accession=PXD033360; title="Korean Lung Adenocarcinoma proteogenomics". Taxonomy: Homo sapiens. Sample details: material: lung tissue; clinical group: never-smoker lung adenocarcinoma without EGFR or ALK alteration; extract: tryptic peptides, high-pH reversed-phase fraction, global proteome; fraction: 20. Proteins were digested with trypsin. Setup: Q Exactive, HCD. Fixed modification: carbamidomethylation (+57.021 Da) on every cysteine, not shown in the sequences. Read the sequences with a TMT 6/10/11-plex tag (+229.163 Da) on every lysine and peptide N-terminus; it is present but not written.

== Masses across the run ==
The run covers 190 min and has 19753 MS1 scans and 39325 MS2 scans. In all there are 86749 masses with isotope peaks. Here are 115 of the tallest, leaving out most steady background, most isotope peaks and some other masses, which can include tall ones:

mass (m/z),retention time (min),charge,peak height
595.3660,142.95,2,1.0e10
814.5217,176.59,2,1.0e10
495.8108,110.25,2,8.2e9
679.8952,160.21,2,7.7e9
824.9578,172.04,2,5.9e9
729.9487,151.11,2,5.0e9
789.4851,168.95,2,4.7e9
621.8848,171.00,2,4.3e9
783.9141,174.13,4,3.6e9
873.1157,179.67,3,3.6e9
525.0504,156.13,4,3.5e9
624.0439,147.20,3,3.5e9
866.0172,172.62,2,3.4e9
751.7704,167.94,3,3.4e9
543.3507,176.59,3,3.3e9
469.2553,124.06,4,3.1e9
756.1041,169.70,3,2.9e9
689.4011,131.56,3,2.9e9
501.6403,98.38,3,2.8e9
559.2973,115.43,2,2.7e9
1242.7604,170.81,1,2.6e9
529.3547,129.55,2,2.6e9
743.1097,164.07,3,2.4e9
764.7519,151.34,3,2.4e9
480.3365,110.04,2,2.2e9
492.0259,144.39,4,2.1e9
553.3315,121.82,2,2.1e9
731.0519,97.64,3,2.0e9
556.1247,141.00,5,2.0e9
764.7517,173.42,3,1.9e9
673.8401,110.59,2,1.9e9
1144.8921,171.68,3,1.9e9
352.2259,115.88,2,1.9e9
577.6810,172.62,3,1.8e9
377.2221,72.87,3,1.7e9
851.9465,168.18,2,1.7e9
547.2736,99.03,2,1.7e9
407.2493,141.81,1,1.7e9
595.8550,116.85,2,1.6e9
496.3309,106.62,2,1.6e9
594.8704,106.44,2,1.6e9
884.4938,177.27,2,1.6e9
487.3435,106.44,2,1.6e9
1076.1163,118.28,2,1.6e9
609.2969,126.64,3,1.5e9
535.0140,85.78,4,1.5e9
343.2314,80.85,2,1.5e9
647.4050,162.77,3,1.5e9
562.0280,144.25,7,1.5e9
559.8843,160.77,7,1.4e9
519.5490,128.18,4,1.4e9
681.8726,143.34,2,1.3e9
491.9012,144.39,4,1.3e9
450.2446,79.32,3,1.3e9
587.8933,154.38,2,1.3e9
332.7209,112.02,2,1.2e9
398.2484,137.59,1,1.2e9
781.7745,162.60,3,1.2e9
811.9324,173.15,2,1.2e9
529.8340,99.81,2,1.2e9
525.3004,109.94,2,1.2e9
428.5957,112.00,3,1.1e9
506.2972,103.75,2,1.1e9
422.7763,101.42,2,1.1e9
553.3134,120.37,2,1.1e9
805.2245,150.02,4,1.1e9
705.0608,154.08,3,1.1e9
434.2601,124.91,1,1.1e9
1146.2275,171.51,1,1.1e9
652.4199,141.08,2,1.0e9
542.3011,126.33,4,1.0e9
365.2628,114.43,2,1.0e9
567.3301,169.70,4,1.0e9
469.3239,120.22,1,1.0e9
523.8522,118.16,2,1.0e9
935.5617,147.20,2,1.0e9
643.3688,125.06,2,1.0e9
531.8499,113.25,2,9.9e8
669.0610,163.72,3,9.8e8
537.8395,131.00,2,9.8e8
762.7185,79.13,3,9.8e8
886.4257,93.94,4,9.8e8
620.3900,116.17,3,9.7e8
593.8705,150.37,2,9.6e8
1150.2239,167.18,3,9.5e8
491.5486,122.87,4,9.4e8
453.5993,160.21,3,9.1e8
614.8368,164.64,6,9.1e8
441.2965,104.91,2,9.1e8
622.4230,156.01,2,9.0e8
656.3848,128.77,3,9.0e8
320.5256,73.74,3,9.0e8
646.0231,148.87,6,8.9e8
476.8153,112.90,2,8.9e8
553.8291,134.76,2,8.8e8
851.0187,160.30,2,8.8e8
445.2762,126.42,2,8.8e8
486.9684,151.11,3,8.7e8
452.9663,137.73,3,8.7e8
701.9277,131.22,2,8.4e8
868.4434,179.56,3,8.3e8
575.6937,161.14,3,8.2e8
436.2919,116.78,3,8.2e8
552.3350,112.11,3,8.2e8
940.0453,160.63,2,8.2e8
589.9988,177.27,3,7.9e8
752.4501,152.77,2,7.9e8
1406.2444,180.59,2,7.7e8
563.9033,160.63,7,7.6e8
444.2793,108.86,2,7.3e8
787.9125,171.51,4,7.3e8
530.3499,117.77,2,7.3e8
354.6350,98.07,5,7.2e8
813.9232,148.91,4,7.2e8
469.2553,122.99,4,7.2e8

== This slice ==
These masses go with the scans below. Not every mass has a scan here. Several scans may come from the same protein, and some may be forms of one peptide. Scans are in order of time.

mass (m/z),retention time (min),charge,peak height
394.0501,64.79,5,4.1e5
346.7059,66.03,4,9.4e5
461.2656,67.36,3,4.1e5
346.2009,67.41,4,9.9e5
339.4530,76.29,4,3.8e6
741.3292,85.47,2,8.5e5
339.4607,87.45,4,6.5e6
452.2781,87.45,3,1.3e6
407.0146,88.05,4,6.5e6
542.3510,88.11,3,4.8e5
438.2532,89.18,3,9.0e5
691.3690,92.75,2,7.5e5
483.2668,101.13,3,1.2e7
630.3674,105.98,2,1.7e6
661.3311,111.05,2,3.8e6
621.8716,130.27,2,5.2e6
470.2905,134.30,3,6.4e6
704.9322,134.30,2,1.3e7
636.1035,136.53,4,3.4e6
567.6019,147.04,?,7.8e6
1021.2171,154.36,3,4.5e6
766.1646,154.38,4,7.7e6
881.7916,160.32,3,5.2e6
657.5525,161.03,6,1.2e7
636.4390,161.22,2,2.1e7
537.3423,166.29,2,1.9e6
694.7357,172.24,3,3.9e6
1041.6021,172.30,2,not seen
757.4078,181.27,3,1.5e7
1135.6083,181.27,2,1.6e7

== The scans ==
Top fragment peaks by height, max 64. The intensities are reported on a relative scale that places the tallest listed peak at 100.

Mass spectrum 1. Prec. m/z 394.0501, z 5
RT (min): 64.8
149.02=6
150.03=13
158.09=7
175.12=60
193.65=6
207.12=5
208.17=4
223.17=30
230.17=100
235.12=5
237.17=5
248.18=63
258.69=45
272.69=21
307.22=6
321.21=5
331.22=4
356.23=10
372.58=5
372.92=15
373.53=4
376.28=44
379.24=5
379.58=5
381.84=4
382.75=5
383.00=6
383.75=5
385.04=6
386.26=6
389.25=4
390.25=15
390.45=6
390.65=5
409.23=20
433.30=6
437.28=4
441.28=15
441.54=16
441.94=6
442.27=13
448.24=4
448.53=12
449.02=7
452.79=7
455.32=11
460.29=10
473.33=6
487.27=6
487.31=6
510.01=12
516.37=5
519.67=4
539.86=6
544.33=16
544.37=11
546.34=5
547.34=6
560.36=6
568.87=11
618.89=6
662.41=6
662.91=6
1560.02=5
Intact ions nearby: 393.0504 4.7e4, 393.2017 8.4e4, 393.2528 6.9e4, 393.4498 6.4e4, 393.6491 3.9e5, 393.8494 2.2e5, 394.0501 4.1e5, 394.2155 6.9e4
Peak labels: none
Assignment: none found

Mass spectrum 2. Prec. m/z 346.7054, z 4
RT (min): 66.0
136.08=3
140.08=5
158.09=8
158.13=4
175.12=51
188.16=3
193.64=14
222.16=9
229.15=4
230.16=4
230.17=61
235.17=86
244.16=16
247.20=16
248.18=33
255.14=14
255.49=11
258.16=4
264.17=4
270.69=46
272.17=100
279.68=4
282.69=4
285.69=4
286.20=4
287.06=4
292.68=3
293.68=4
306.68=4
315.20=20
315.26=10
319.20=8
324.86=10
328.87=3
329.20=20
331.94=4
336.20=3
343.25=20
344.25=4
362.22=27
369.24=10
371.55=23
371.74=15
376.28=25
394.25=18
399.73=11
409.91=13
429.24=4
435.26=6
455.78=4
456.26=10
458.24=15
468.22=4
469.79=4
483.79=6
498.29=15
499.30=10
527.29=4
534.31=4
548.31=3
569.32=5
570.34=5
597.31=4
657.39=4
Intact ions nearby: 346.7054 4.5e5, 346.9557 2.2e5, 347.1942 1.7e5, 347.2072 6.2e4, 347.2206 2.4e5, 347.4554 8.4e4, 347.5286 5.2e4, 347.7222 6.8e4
Peak labels: 272.17 (y2); 230.17 (cleaved tag); 175.12 (y1); 371.55 (b8^3); 329.20 (b4^2); 498.29 (b2-17); 458.24 (y4); 193.64 (b1^2); 255.14 (y2-17); 399.73 (y7^2); 456.26 (internal-LRGE); 158.09 (y1-17); 483.79 (b7-17^2); 435.26 (y8^2); 569.32 (b3-17); 597.31 (y5-17); 657.39 (b4); 293.68 (b3^2); 258.16 (b2^2); 548.31 (b8-17^2)
Assignment: REAALRGEPR
Posterior probability: 0.99
Source protein: Transcription cofactor vestigial-like protein 4 (VGLL4, Q14135)

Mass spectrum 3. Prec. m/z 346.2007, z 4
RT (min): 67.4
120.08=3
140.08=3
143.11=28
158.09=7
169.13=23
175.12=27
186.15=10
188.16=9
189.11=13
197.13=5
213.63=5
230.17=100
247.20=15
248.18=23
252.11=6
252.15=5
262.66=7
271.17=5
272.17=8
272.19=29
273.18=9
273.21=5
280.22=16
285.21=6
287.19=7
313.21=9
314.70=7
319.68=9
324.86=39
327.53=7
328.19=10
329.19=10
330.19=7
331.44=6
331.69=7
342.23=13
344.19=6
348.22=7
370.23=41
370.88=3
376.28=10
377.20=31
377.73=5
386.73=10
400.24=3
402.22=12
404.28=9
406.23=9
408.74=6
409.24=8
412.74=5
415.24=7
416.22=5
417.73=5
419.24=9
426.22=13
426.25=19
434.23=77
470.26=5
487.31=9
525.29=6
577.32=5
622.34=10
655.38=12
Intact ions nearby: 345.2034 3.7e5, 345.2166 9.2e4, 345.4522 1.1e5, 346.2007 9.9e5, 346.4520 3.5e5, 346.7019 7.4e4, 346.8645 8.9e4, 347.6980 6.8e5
Peak labels: 230.17 (cleaved tag); 175.12 (y1); 426.25 (y4); 402.22 (b2); 329.19 (y3); 272.17 (y2); 327.53 (y8^3); 158.09 (y1-17); 348.22 (y6^2); 287.19 (b1); 344.19 (b4^2); 470.26 (b6-17^2); 213.63 (y4^2); 412.74 (y7^2); 370.88 (b8^3)
Assignment: GDRELRPGPR
Posterior probability: 0.99
Source protein: Chromodomain-helicase-DNA-binding protein 3 (CHD3, Q12873)

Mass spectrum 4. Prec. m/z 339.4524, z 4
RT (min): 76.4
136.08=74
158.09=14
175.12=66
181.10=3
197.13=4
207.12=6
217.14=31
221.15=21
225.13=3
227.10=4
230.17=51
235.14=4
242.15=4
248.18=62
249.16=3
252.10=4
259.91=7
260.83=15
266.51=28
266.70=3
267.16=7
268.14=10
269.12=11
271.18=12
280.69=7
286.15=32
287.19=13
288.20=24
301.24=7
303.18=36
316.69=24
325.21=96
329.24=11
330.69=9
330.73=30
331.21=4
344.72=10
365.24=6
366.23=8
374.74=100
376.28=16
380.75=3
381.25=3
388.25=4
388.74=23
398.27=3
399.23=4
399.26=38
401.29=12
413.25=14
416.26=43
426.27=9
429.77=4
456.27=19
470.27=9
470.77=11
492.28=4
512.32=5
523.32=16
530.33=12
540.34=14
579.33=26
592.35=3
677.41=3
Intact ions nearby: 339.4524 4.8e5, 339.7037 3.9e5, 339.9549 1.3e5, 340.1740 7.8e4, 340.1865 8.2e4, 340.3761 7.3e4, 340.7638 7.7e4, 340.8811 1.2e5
Peak labels: 136.08 (Imm-Y); 175.12 (y1); 230.17 (cleaved tag); 416.26 (y3); 303.18 (y2); 286.15 (y2-17); 579.33 (y4); 388.74 (b5^2); 523.32 (b3-17); 540.34 (b3); 158.09 (y1-17); 287.19 (b1); 470.27 (b6^2); 426.27 (b2-17); 330.69 (b4-17^2); 399.23 (y3-17); 677.41 (b4)
Assignment: GRPHVYLQR
Posterior probability: 0.99
Source protein: Uncharacterized protein KIAA2013 (KIAA2013, Q8IYS2)

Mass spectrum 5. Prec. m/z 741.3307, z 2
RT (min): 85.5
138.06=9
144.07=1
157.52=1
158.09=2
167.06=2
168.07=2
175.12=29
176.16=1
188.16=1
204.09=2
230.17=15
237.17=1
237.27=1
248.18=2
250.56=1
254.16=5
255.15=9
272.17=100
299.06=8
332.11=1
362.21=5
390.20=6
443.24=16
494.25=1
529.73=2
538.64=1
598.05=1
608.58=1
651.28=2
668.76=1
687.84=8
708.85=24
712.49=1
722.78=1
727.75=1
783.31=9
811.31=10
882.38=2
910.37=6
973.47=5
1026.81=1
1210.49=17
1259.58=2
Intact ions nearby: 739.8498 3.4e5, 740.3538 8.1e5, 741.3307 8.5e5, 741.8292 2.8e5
Peak labels: 272.17 (y2); 175.12 (y1); 1210.49 (b9); 230.17 (cleaved tag); 811.31 (b4); 255.15 (y2-17); 783.31 (a4); 910.37 (b5); 390.20 (b1); 362.21 (a1); 254.16 (y2-18); 158.09 (y1-17); 882.38 (a5); 651.28 (b3)
Assignment: CCTCVGAGDPR
Posterior probability: 0.99
Source protein: Regulator of nonsense transcripts 1 (UPF1, Q92900)

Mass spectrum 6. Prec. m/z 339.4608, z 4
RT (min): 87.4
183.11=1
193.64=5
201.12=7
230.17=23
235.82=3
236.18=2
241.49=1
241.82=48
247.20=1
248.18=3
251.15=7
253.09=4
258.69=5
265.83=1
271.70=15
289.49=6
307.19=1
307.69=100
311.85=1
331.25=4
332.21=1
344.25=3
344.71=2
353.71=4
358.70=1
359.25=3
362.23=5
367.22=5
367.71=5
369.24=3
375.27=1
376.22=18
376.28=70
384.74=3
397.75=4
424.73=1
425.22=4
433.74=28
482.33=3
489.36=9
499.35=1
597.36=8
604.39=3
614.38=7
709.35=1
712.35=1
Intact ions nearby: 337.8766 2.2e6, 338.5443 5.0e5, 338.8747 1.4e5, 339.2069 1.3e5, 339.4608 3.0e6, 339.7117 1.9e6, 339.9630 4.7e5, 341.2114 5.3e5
Peak labels: 307.69 (b3^2); 376.28 (y1); 433.74 (b5^2); 230.17 (cleaved tag); 376.22 (b4^2); 489.36 (y2); 597.36 (b3-17); 251.15 (b4^3); 614.38 (b3); 289.49 (b5^3); 367.22 (b4-18^2); 367.71 (b4-17^2); 193.64 (b1^2); 425.22 (b5-17^2); 253.09 (internal-DH); 359.25 (y1-17); 604.39 (y3); 482.33 (b2-17); 424.73 (b5-18^2); 499.35 (b2)
Assignment: RLDHDLK
Posterior probability: 0.99
Source protein: Armadillo repeat-containing protein 8 (ARMC8, Q8IUR7)

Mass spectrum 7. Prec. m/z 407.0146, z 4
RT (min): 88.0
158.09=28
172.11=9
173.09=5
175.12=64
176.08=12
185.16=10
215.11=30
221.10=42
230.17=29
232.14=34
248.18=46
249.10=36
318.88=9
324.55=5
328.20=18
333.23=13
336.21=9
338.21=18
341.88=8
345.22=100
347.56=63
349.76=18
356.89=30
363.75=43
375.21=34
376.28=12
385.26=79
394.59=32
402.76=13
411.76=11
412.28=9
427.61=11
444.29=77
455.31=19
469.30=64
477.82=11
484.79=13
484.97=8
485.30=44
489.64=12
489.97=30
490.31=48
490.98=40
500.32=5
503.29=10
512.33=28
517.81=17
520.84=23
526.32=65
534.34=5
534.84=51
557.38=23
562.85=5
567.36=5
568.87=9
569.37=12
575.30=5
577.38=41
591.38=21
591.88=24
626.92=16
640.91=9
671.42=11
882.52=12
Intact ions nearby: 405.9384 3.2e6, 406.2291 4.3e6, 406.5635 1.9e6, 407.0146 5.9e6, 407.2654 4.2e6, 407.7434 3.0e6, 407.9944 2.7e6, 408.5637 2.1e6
Peak labels: 345.22 (y3); 444.29 (y4); 526.32 (b5-17^2); 175.12 (y1); 469.30 (b4-17^2); 534.84 (b5^2); 363.75 (b2-17^2); 232.14 (y2); 394.59 (b6^3); 356.89 (b5^3); 215.11 (y2-17); 230.17 (cleaved tag); 158.09 (y1-17); 591.88 (b6^2 isotope); 557.38 (y5); 591.38 (b6^2); 328.20 (y3-17); 402.76 (p-17^4); 882.52 (y8); 427.61 (b7^3); 477.82 (b4^2); 671.42 (y6); 640.91 (b7^2); 318.88 (b4^3); 412.28 (b3-17^2); 336.21 (y6^2)
Assignment: KRPNNLVIGR
Posterior probability: 0.99
Source protein: Ribosome production factor 2 homolog (RPF2, Q9H7B2)

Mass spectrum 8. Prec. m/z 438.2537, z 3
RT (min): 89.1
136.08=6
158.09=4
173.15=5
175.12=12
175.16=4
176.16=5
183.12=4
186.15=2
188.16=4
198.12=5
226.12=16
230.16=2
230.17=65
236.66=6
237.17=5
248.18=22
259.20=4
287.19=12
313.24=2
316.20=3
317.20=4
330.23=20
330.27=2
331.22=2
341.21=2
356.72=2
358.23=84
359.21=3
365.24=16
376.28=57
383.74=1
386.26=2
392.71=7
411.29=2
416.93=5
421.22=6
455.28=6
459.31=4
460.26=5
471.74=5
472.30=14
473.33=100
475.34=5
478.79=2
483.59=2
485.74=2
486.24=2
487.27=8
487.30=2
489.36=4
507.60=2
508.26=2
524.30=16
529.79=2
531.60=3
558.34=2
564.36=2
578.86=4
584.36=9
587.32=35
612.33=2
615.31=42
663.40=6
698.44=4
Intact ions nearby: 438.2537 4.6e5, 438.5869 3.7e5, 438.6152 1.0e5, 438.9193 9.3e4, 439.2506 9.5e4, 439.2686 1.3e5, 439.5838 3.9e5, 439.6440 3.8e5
Peak labels: 473.33 (y2); 358.23 (b2); 230.17 (cleaved tag); 376.28 (y1); 615.31 (b4); 587.32 (a4); 330.23 (a2); 226.12 (internal-PQ); 287.19 (b1); 584.36 (y3-17); 455.28 (b3); 421.22 (y5-17^2); 237.17 (y2^2); 198.12 (internal-PQ-28); 698.44 (y4); 259.20 (a1); 341.21 (y4-17^2)
Assignment: GAPCPQPK
Posterior probability: 0.70
Source protein: Dual oxidase 2 (DUOX2, Q9NRD8), if the peptide is right

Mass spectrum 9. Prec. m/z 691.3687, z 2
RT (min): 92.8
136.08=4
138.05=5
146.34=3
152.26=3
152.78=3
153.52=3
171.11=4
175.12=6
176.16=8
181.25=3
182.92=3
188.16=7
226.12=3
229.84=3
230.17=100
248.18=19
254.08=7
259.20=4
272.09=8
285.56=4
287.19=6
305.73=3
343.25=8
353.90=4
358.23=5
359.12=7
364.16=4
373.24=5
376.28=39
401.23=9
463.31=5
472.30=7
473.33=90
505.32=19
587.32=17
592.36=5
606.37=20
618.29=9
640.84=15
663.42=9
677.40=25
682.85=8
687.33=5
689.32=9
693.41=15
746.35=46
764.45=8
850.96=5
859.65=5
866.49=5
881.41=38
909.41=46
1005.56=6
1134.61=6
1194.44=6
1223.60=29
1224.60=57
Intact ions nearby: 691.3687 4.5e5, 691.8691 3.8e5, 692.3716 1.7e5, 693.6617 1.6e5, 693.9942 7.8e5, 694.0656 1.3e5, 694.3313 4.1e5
Peak labels: 230.17 (cleaved tag); 473.33 (y2); 746.35 (b6); 909.41 (b7); 376.28 (y1); 881.41 (a7); 693.41 (y4); 618.29 (b4); 401.23 (b2); 689.32 (b5); 682.85 (p-17^2); 764.45 (y5); 287.19 (b1); 373.24 (a2); 259.20 (a1); 136.08 (Imm-Y)
Assignment: GNGCAGYPK
Posterior probability: 0.99
Source protein: Dual oxidase 2 (DUOX2, Q9NRD8)

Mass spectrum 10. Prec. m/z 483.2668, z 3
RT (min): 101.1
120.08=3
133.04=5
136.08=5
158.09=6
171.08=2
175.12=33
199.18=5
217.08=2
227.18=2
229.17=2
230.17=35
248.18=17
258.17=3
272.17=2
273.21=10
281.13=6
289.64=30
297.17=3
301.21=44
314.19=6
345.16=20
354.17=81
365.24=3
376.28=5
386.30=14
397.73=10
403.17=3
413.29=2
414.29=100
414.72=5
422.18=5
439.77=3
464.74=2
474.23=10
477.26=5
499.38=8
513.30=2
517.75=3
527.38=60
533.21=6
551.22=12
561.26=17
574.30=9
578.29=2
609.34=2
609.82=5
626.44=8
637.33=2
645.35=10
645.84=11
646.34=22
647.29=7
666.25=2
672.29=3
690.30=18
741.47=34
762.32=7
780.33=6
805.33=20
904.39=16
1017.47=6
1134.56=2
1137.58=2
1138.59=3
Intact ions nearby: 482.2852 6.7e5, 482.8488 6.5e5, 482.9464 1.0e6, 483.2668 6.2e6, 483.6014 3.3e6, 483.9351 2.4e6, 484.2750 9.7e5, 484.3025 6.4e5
Peak labels: 414.29 (b2); 354.17 (y5^2); 527.38 (b3); 301.21 (b1); 230.17 (cleaved tag); 741.47 (b5); 175.12 (y1); 289.64 (y4^2); 345.16 (y5-18^2); 805.33 (y6-17); 690.30 (y5-17); 561.26 (y4-17); 904.39 (y7-17); 386.30 (a2); 273.21 (a1); 474.23 (y3-17); 574.30 (y9^2); 626.44 (b4); 499.38 (a3); 533.21 (internal-ESCR); 158.09 (y1-17); 1017.47 (y8-17); 281.13 (y4-17^2); 314.19 (y2-17); 133.04 (Imm-C(cam)); 477.26 (p-18^3); 199.18 (internal-LI-28); 517.75 (y8^2); 403.17 (y6-17^2); 578.29 (y4); 217.08 (internal-ES); 227.18 (internal-LI)
Assignment: ALIVDESCRR
Posterior probability: 0.99
Source protein: Phostensin (PPP1R18, Q6NYC8)

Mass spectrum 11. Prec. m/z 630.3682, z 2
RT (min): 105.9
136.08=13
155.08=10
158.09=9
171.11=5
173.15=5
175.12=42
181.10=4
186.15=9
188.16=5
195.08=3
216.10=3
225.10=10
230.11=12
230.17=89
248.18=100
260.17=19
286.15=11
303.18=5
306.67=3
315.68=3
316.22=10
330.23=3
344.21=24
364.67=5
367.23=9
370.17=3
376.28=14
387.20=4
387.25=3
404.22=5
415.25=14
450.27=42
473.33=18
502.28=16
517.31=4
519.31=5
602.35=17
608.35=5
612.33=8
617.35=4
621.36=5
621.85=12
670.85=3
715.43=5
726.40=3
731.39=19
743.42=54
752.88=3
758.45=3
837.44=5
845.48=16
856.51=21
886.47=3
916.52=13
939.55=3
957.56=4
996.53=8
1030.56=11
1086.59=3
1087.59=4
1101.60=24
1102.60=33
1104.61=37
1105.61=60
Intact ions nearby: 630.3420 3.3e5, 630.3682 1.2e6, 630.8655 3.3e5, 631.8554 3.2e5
Peak labels: 230.17 (cleaved tag); 743.42 (b5); 175.12 (y1); 344.21 (b1); 856.51 (b6); 502.28 (b3); 845.48 (y7); 415.25 (b2); 916.52 (y8); 621.85 (p-17^2); 286.15 (y2-17); 316.22 (a1); 158.09 (y1-17); 612.33 (b4-18); 404.22 (y3); 621.36 (p-18^2); 303.18 (y2); 715.43 (a5); 517.31 (y4); 387.20 (y3-17); 957.56 (b7); 387.25 (a2); 758.45 (y6); 939.55 (b7-18); 726.40 (b5-17)
Assignment: NASQLITQR
Posterior probability: 0.99
Source protein: Prohibitin-2 (PHB2, Q99623)

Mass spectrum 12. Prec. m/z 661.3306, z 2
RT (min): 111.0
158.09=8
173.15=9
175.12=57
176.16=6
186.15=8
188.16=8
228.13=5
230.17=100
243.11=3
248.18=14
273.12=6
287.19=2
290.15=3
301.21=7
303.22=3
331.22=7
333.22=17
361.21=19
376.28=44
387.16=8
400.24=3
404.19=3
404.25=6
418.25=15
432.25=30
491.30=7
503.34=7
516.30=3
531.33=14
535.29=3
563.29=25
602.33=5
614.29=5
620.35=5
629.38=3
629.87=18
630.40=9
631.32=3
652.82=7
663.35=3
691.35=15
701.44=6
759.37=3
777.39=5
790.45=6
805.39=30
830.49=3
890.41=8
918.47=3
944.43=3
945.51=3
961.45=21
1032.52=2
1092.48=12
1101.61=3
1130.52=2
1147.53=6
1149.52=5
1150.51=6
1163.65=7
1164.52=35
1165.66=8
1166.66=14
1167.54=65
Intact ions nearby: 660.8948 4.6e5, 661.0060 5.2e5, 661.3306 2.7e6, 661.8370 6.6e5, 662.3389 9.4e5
Peak labels: 230.17 (cleaved tag); 175.12 (y1); 805.39 (b5); 432.25 (b2); 563.29 (b3); 961.45 (y8); 361.21 (b1); 333.22 (a1); 691.35 (b4); 158.09 (y1-17); 890.41 (y7); 387.16 (y3-17); 652.82 (p-17^2); 404.25 (a2); 273.12 (y2-17); 614.29 (y5-17); 777.39 (a5); 759.37 (y6); 290.15 (y2); 631.32 (y5); 918.47 (b6); 663.35 (a4); 944.43 (y8-17); 404.19 (y3); 535.29 (a3); 1130.52 (b8-17); 1032.52 (b7)
Assignment: MAMQNLNDR
Posterior probability: 0.99
Source protein: Keratin, type I cytoskeletal 20 (KRT20, P35900) (or a close relative)

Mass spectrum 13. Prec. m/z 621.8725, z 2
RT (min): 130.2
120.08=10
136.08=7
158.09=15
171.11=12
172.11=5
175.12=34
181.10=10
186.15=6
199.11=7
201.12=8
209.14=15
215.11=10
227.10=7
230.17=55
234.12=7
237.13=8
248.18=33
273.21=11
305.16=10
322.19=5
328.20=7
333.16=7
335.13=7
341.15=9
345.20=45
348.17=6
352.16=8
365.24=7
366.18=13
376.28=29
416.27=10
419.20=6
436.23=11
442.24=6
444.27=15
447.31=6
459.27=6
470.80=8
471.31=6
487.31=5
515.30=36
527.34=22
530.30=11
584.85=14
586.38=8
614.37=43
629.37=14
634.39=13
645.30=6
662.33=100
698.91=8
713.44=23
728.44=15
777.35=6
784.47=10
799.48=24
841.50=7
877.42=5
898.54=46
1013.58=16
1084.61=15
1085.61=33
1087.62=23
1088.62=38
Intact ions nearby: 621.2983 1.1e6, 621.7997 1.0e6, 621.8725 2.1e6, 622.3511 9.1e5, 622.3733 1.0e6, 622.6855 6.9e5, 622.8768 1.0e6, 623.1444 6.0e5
Peak labels: 230.17 (cleaved tag); 898.54 (y10); 345.20 (b1); 614.37 (b4); 515.30 (b3); 175.12 (y1); 799.48 (y9); 713.44 (b5); 444.27 (b2); 728.44 (y8); 158.09 (y1-17); 629.37 (y7); 530.30 (y6); 784.47 (b6); 215.11 (y2-17); 416.27 (a2); 586.38 (a4); 328.20 (y3-17); 841.50 (b7); 442.24 (y5-17); 459.27 (y5); 487.31 (a3)
Assignment: DVAVVAGGLGR
Posterior probability: 0.99
Source protein: V-type proton ATPase subunit S1 (ATP6AP1, Q15904)

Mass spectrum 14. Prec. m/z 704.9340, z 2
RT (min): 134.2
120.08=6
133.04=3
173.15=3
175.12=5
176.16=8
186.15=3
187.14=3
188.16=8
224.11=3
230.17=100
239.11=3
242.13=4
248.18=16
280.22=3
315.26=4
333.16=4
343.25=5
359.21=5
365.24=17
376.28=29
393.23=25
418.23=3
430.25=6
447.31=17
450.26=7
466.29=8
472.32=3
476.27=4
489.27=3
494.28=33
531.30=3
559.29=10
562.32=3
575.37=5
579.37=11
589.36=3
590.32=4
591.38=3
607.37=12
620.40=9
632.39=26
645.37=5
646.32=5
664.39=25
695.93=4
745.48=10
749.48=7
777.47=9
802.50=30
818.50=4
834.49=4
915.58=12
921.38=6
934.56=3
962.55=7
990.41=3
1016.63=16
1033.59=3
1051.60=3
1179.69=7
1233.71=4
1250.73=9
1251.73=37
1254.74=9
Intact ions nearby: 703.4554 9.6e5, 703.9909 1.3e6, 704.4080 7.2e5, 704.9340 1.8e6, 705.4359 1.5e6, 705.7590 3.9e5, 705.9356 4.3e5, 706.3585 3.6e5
Peak labels: 230.17 (cleaved tag); 494.28 (b2); 802.50 (y6); 376.28 (y1); 632.39 (y4); 664.39 (b4); 393.23 (b1); 447.31 (y2); 365.24 (a1); 1016.63 (y8); 915.58 (y7); 607.37 (b3); 579.37 (a3); 745.48 (y5); 777.47 (b5); 466.29 (a2); 962.55 (b7); 749.48 (a5); 575.37 (y3); 695.93 (p-18^2); 834.49 (b6); 476.27 (b2-18); 1033.59 (b8); 589.36 (b3-18); 934.56 (a7)
Assignment: YTIGLGQAK
Posterior probability: 0.99
Source protein: Hydroxymethylglutaryl-CoA synthase, cytoplasmic (HMGCS1, Q01581)

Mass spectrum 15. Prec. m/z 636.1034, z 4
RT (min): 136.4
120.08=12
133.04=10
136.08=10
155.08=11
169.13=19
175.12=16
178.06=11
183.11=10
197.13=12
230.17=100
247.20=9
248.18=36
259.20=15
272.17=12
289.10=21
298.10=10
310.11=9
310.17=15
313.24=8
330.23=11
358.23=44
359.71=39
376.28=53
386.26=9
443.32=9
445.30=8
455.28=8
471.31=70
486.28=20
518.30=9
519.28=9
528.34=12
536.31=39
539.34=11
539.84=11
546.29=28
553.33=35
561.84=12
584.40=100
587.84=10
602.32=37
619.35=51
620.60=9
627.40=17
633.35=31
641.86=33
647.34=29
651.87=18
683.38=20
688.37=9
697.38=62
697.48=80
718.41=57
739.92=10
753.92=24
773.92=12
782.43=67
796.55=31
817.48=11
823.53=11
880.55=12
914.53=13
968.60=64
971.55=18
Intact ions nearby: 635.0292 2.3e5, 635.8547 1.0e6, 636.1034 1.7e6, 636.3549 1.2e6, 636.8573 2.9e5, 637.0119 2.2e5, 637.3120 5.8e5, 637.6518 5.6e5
Peak labels: 584.40 (b3); 230.17 (cleaved tag); 697.48 (b4); 471.31 (b2); 782.43 (b12^2); 968.60 (b7); 697.38 (b10^2); 718.41 (y4-64); 376.28 (y1); 619.35 (y3-64); 358.23 (b1); 536.31 (y2); 553.33 (b8^2); 633.35 (b9^2); 796.55 (b5); 753.92 (b11^2); 289.10 (internal-CQ); 169.13 (internal-PV-28); 971.55 (y7-64); 914.53 (y6-64); 773.92 (b12-17^2); 197.13 (internal-PV); 330.23 (a1); 817.48 (y5-64); 155.08 (internal-GP); 133.04 (Imm-C(cam)); 298.10 (internal-HC); 518.30 (y2-18); 443.32 (a2); 688.37 (b10-18^2); 519.28 (y2-17); 310.11 (internal-GDH)
Assignment: QLILVGDHCQLGPVVM[+15.9949]CK
Posterior probability: 0.90
Source protein: Regulator of nonsense transcripts 1 (UPF1, Q92900)

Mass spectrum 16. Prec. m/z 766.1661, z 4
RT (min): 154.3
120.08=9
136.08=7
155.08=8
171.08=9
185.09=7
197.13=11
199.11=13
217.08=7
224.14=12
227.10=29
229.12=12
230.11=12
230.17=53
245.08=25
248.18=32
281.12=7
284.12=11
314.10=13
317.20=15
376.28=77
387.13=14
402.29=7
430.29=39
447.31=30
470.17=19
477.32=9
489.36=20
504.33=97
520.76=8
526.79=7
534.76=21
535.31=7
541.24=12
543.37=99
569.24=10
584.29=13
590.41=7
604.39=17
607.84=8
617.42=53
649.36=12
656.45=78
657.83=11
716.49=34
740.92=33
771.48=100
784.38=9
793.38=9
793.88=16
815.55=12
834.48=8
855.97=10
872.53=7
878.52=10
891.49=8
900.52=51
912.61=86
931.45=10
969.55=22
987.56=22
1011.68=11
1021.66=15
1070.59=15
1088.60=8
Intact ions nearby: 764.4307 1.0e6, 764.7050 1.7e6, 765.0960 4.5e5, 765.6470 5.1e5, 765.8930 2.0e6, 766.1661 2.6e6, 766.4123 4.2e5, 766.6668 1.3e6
Peak labels: 771.48 (b5); 543.37 (b3); 504.33 (y3); 912.61 (y7); 656.45 (b4); 376.28 (y1); 617.42 (y4); 230.17 (cleaved tag); 900.52 (b6); 430.29 (b2); 716.49 (y5); 447.31 (y2); 227.10 (internal-EP); 245.08 (internal-DE); 987.56 (b7); 969.55 (b7-18); 317.20 (b1); 1070.59 (b8-18); 387.13 (internal-PEC); 199.11 (internal-EP-28); 230.11 (internal-TQ); 229.12 (internal-ID); 815.55 (y6); 197.13 (internal-VP); 1011.68 (y8); 1088.60 (b8); 217.08 (internal-ES); 402.29 (a2); 872.53 (a6)
Assignment: SILIDESTQATEPECM[+15.9949]VPVVLGAK
Posterior probability: 0.90
Source protein: Regulator of nonsense transcripts 1 (UPF1, Q92900)

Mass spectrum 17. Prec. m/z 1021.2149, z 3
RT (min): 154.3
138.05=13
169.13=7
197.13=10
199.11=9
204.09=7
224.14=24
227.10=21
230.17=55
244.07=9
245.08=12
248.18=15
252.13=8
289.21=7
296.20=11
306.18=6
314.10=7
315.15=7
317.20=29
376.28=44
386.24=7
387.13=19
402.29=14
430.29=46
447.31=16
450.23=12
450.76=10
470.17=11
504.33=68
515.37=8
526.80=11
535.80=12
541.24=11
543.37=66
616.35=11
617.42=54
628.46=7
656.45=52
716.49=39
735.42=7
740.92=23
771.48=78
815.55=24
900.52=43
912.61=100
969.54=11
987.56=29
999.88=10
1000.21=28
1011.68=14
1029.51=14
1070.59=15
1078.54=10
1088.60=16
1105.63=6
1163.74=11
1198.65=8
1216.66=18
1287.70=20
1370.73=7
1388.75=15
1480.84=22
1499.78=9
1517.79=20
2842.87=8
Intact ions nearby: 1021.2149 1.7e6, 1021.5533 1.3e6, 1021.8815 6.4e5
Same neutral mass as scan 16, in a different charge state and at about the same time. The peaks in common include scan 16's y1, y2, y3, y4, y5, y6, y7 and y8.
Peak labels: 912.61 (y7); 771.48 (b5); 504.33 (y3); 543.37 (b3); 230.17 (cleaved tag); 617.42 (y4); 656.45 (b4); 430.29 (b2); 376.28 (y1); 900.52 (b6); 716.49 (y5); 317.20 (b1); 987.56 (b7); 1000.21 (p-64^3 isotope); 815.55 (y6); 1480.84 (y12-64); 227.10 (internal-EP); 1287.70 (b10); 1517.79 (b12); 387.13 (internal-PEC); 1216.66 (b9); 1088.60 (b8); 447.31 (y2); 1070.59 (b8-18); 1388.75 (b11); 1011.68 (y8); 402.29 (a2); 245.08 (internal-DE); 296.20 (internal-VPV); 969.54 (b7-18); 197.13 (internal-VP); 999.88 (p-64^3); 1499.78 (b12-18); 199.11 (internal-EP-28); 515.37 (a3); 1198.65 (b9-18); 1370.73 (b11-18); 169.13 (internal-VP-28); 628.46 (a4); 289.21 (a1)
Assignment: SILIDESTQATEPECM[+15.9949]VPVVLGAK
Posterior probability: 0.99
Source protein: Regulator of nonsense transcripts 1 (UPF1, Q92900)

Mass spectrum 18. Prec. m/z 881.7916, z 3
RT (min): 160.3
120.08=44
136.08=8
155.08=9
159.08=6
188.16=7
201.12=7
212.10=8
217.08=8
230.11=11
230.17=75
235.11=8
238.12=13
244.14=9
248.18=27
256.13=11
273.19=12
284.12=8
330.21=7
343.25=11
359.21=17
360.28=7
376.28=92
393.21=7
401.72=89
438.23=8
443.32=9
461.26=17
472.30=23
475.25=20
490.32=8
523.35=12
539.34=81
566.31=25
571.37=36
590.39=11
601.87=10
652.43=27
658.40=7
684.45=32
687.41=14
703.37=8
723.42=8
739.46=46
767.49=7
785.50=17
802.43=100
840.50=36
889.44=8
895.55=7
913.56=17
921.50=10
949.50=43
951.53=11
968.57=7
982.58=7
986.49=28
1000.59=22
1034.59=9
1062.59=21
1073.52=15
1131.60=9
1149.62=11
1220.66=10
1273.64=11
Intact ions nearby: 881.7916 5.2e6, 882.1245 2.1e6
Peak labels: 802.43 (b5-64); 376.28 (y1); 539.34 (y2); 230.17 (cleaved tag); 739.46 (y4); 120.08 (Imm-F); 949.50 (b6-64); 840.50 (y5); 652.43 (y3); 1062.59 (b7-64); 687.41 (b4-64); 951.53 (y6-17); 1149.62 (b8-64); 343.25 (b1); 1220.66 (b9-64); 136.08 (Imm-Y); 968.57 (y6)
Assignment: LM[+15.9949]FNDFLSASSDTQTSLYK as its M+1 isotope
Posterior probability: 0.80
Source protein: Hydroxymethylglutaryl-CoA synthase, mitochondrial (HMGCS2, P54868), if the peptide is right

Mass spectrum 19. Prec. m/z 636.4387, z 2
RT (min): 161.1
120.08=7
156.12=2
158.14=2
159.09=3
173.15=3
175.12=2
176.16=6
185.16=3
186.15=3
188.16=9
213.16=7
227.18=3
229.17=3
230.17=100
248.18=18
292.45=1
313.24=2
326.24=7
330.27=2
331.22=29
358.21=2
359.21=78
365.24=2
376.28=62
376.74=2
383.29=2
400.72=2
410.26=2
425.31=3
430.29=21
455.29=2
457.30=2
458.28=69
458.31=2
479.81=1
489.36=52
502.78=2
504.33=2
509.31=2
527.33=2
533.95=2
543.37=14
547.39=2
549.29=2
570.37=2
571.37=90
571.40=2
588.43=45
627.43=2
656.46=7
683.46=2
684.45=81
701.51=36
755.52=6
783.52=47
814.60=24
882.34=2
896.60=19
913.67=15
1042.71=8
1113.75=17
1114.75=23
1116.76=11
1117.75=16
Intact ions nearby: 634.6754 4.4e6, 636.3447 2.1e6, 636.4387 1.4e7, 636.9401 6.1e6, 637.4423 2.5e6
Peak labels: 230.17 (cleaved tag); 571.37 (b3); 684.45 (b4); 359.21 (b1); 458.28 (b2); 376.28 (y1); 489.36 (y2); 783.52 (b5); 588.43 (y3); 701.51 (y4); 331.22 (a1); 814.60 (y5); 430.29 (a2); 896.60 (b6); 913.67 (y6); 543.37 (a3); 656.46 (a4); 213.16 (internal-VL); 326.24 (internal-VLL); 755.52 (a5); 227.18 (internal-LL); 425.31 (internal-VLLV); 185.16 (internal-VL-28); 627.43 (p-18^2); 571.40 (y3-17)
Assignment: EVLLVLK
Posterior probability: 0.99
Source protein: Cullin-5 (CUL5, Q93034)

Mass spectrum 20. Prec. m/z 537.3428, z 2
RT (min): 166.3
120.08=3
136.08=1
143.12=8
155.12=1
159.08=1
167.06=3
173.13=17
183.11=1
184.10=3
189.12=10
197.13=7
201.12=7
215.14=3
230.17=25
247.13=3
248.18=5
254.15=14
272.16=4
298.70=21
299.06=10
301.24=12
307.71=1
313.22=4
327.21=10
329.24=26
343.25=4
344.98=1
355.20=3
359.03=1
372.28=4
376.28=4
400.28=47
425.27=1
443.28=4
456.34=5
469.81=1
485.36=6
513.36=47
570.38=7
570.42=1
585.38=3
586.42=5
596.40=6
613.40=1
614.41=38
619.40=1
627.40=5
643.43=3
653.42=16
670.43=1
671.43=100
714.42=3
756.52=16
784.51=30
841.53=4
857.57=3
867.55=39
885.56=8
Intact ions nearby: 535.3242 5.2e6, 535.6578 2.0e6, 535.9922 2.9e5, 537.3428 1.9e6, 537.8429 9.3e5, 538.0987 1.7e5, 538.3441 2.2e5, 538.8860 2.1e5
Peak labels: 671.43 (b5); 400.28 (b2); 513.36 (b3); 867.55 (b7-18); 614.41 (b4); 784.51 (b6); 329.24 (b1); 230.17 (cleaved tag); 173.13 (internal-TV-28); 756.52 (a6); 653.42 (b5-18); 301.24 (a1); 189.12 (y2); 885.56 (b7); 201.12 (internal-TV); 197.13 (internal-LT-18); 485.36 (a3); 596.40 (b4-18); 586.42 (a4); 372.28 (a2); 272.16 (y3-18); 857.57 (a7); 215.14 (internal-LT); 643.43 (a5); 183.11 (internal-TV-18); 159.08 (internal-TG)
Assignment: VALTGLTVA
Posterior probability: 0.99
Source protein: ATP synthase F(1) complex subunit beta, mitochondrial (ATP5F1B, P06576)

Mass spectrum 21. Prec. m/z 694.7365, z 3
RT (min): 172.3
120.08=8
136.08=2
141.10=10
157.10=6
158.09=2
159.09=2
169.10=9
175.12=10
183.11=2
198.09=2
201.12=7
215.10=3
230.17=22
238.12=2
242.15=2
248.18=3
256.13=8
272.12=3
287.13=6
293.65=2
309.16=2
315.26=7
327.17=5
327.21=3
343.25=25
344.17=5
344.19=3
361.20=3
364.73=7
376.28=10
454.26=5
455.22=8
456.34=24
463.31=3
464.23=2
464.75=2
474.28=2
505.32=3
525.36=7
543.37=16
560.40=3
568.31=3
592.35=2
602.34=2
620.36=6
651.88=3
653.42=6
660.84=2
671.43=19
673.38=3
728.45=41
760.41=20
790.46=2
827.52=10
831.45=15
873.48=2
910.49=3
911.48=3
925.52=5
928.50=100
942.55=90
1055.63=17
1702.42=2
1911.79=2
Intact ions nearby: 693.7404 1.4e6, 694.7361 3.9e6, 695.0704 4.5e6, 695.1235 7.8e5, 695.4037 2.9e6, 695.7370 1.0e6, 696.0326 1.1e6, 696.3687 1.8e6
Peak labels: 928.50 (y8); 942.55 (b7); 728.45 (b5); 343.25 (b1); 456.34 (b2); 230.17 (cleaved tag); 760.41 (y6); 671.43 (b4); 1055.63 (b8); 543.37 (b3); 831.45 (y7); 141.10 (internal-PA-28); 175.12 (y1); 827.52 (b6); 169.10 (internal-PA); 455.22 (internal-PASAQ); 256.13 (internal-PAS); 201.12 (internal-LS); 315.26 (a1); 525.36 (b3-18); 157.10 (internal-GV); 653.42 (b4-18); 287.13 (internal-SAQ); 327.17 (internal-PASA); 344.17 (y2-17); 925.52 (b7-17); 272.12 (internal-GVD); 568.31 (internal-PASAQL); 673.38 (y5); 361.20 (y2); 215.10 (internal-VD); 910.49 (y8-18); 238.12 (internal-PAS-18); 183.11 (internal-LS-18); 602.34 (y4); 474.28 (y3); 242.15 (internal-QL); 159.09 (Imm-W); 158.09 (y1-17); 464.75 (y8^2)
Assignment: ILSQGVDLVPASAQLWR
Posterior probability: 0.99
Source protein: Protein mab-21-like 4 (MAB21L4, Q08AI8)

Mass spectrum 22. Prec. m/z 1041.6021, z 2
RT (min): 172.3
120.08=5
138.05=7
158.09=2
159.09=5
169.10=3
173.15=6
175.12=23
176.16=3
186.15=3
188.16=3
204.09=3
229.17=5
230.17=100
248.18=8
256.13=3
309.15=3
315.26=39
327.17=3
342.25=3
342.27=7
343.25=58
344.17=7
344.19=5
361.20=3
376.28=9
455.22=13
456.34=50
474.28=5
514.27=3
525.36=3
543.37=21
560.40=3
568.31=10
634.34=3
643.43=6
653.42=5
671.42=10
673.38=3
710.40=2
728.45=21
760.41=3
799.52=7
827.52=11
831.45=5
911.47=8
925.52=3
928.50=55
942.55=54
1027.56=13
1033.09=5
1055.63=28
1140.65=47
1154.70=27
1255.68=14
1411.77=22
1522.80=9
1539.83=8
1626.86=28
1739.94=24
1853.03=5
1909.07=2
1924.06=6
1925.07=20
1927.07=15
Same neutral mass as scan 21, in a different charge state and at about the same time. Recurring here: scan 21's b8, y1, y2, y3, y5, y6, y7 and y8.
Peak labels: 230.17 (cleaved tag); 343.25 (b1); 928.50 (y8); 942.55 (b7); 456.34 (b2); 1140.65 (y10); 315.26 (a1); 1626.86 (y15); 1055.63 (b8); 1154.70 (b9); 1739.94 (y16); 175.12 (y1); 1411.77 (y13); 543.37 (b3); 728.45 (b5); 1255.68 (y11); 455.22 (internal-PASAQ); 1027.56 (y9); 827.52 (b6); 671.42 (b4); 568.31 (internal-PASAQL); 1522.80 (y14-17); 1539.83 (y14); 911.47 (y8-17); 799.52 (a6); 344.17 (y2-17); 643.43 (a4); 159.09 (Imm-W); 1033.09 (p-17^2); 831.45 (y7); 474.28 (y3); 653.42 (b4-18); 169.10 (internal-PA); 327.17 (internal-PASA); 760.41 (y6); 361.20 (y2); 525.36 (b3-18); 925.52 (b7-17); 673.38 (y5); 256.13 (internal-PAS); 158.09 (y1-17)
Assignment: ILSQGVDLVPASAQLWR
Posterior probability: 0.99
Source protein: Protein mab-21-like 4 (MAB21L4, Q08AI8)

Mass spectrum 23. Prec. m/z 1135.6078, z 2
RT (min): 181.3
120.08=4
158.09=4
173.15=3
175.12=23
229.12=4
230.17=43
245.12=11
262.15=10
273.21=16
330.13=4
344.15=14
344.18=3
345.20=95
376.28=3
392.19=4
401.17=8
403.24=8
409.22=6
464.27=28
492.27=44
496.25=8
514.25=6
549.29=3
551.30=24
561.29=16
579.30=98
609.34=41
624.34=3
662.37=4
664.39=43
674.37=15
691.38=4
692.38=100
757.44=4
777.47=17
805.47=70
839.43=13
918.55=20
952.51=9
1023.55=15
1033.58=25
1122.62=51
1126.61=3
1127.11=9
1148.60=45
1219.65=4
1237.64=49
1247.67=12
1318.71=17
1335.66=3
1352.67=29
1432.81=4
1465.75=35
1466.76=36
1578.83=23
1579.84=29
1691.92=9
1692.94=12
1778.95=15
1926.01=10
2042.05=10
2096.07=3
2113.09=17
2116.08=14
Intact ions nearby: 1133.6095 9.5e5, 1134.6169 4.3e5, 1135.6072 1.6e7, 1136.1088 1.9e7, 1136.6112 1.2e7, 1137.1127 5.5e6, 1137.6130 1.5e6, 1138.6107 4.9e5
Peak labels: 692.38 (b4); 579.30 (b3); 345.20 (b1); 805.47 (b5); 1122.62 (y10); 1237.64 (y11); 1148.60 (b8); 492.27 (b2); 230.17 (cleaved tag); 664.39 (a4); 609.34 (y5); 1466.76 (y13 isotope); 1465.75 (y13); 1579.84 (y14 isotope); 1352.67 (y12); 464.27 (a2); 1033.58 (b7); 551.30 (a3); 1578.83 (y14); 175.12 (y1); 918.55 (b6); 1318.71 (b10); 777.47 (a5); 561.29 (b3-18); 674.37 (b4-18); 1023.55 (y9); 1778.95 (y16); 344.15 (internal-LDD); 839.43 (y7); 1247.67 (b9); 245.12 (y2-17); 1926.01 (y17); 262.15 (y2); 1691.92 (y15); 1127.11 (p-18^2 isotope); 952.51 (y8); 496.25 (y4); 401.17 (internal-DDVA); 409.22 (y3); 120.08 (Imm-F); 330.13 (internal-DDV); 158.09 (y1-17); 392.19 (y3-17); 229.12 (internal-LD); 1126.61 (p-18^2); 344.18 (internal-ITE)
Assignment: DFSLILDDVAITELSFSR
Posterior probability: 0.99
Source protein: Prohibitin-2 (PHB2, Q99623)

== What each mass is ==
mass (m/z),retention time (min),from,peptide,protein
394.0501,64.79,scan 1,not assigned,-
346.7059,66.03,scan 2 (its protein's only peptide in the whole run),REAALRGEPR,VGLL4 (rests on one peptide)
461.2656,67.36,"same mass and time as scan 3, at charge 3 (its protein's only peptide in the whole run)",GDRELRPGPR,CHD3 (rests on one peptide)
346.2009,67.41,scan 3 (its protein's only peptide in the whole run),GDRELRPGPR,CHD3 (rests on one peptide)
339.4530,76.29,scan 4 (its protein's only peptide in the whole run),GRPHVYLQR,KIAA2013 (rests on one peptide)
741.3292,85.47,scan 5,CCTCVGAGDPR,UPF1
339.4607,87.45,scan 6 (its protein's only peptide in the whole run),RLDHDLK,ARMC8 (rests on one peptide)
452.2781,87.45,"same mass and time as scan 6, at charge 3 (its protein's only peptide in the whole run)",RLDHDLK,ARMC8 (rests on one peptide)
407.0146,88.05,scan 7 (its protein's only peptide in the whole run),KRPNNLVIGR,RPF2 (rests on one peptide)
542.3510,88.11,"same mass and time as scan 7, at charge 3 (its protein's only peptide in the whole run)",KRPNNLVIGR,RPF2 (rests on one peptide)
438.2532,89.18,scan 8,GAPCPQPK (uncertain),"DUOX2, if the peptide is right"
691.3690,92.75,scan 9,GNGCAGYPK,DUOX2
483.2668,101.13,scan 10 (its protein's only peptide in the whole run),ALIVDESCRR,PPP1R18 (rests on one peptide)
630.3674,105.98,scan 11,NASQLITQR,PHB2
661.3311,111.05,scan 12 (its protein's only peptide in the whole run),MAMQNLNDR,KRT20 (or a close relative) (rests on one peptide)
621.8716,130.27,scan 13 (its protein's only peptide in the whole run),DVAVVAGGLGR,ATP6AP1 (rests on one peptide)
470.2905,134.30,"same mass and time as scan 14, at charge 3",YTIGLGQAK,HMGCS1
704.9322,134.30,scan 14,YTIGLGQAK,HMGCS1
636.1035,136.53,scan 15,QLILVGDHCQLGPVVM[+15.9949]CK,UPF1
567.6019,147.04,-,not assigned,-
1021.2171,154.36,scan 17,SILIDESTQATEPECM[+15.9949]VPVVLGAK,UPF1
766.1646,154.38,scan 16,SILIDESTQATEPECM[+15.9949]VPVVLGAK,UPF1
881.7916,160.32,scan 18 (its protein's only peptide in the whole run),LM[+15.9949]FNDFLSASSDTQTSLYK as its M+1 isotope (uncertain),"HMGCS2, if the peptide is right (rests on one peptide)"
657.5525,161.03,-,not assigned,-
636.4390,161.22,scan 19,EVLLVLK,CUL5
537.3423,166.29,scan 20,VALTGLTVA,ATP5F1B
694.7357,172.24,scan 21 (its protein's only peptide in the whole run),ILSQGVDLVPASAQLWR,MAB21L4 (rests on one peptide)
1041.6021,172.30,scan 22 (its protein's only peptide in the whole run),ILSQGVDLVPASAQLWR,MAB21L4 (rests on one peptide)
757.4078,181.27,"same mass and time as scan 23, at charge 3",DFSLILDDVAITELSFSR,PHB2
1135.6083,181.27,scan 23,DFSLILDDVAITELSFSR,PHB2

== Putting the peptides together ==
- Scans 5, 15, 16 and 17: 3 peptides of Regulator of nonsense transcripts 1 (UPF1, Q92900). These scans cover residues 625-635 and 643-684 of its 1129 residues.
- Scans 11 and 23: 2 peptides of Prohibitin-2 (PHB2, Q99623). These scans cover residues 149-157 and 174-191 of its 299 residues.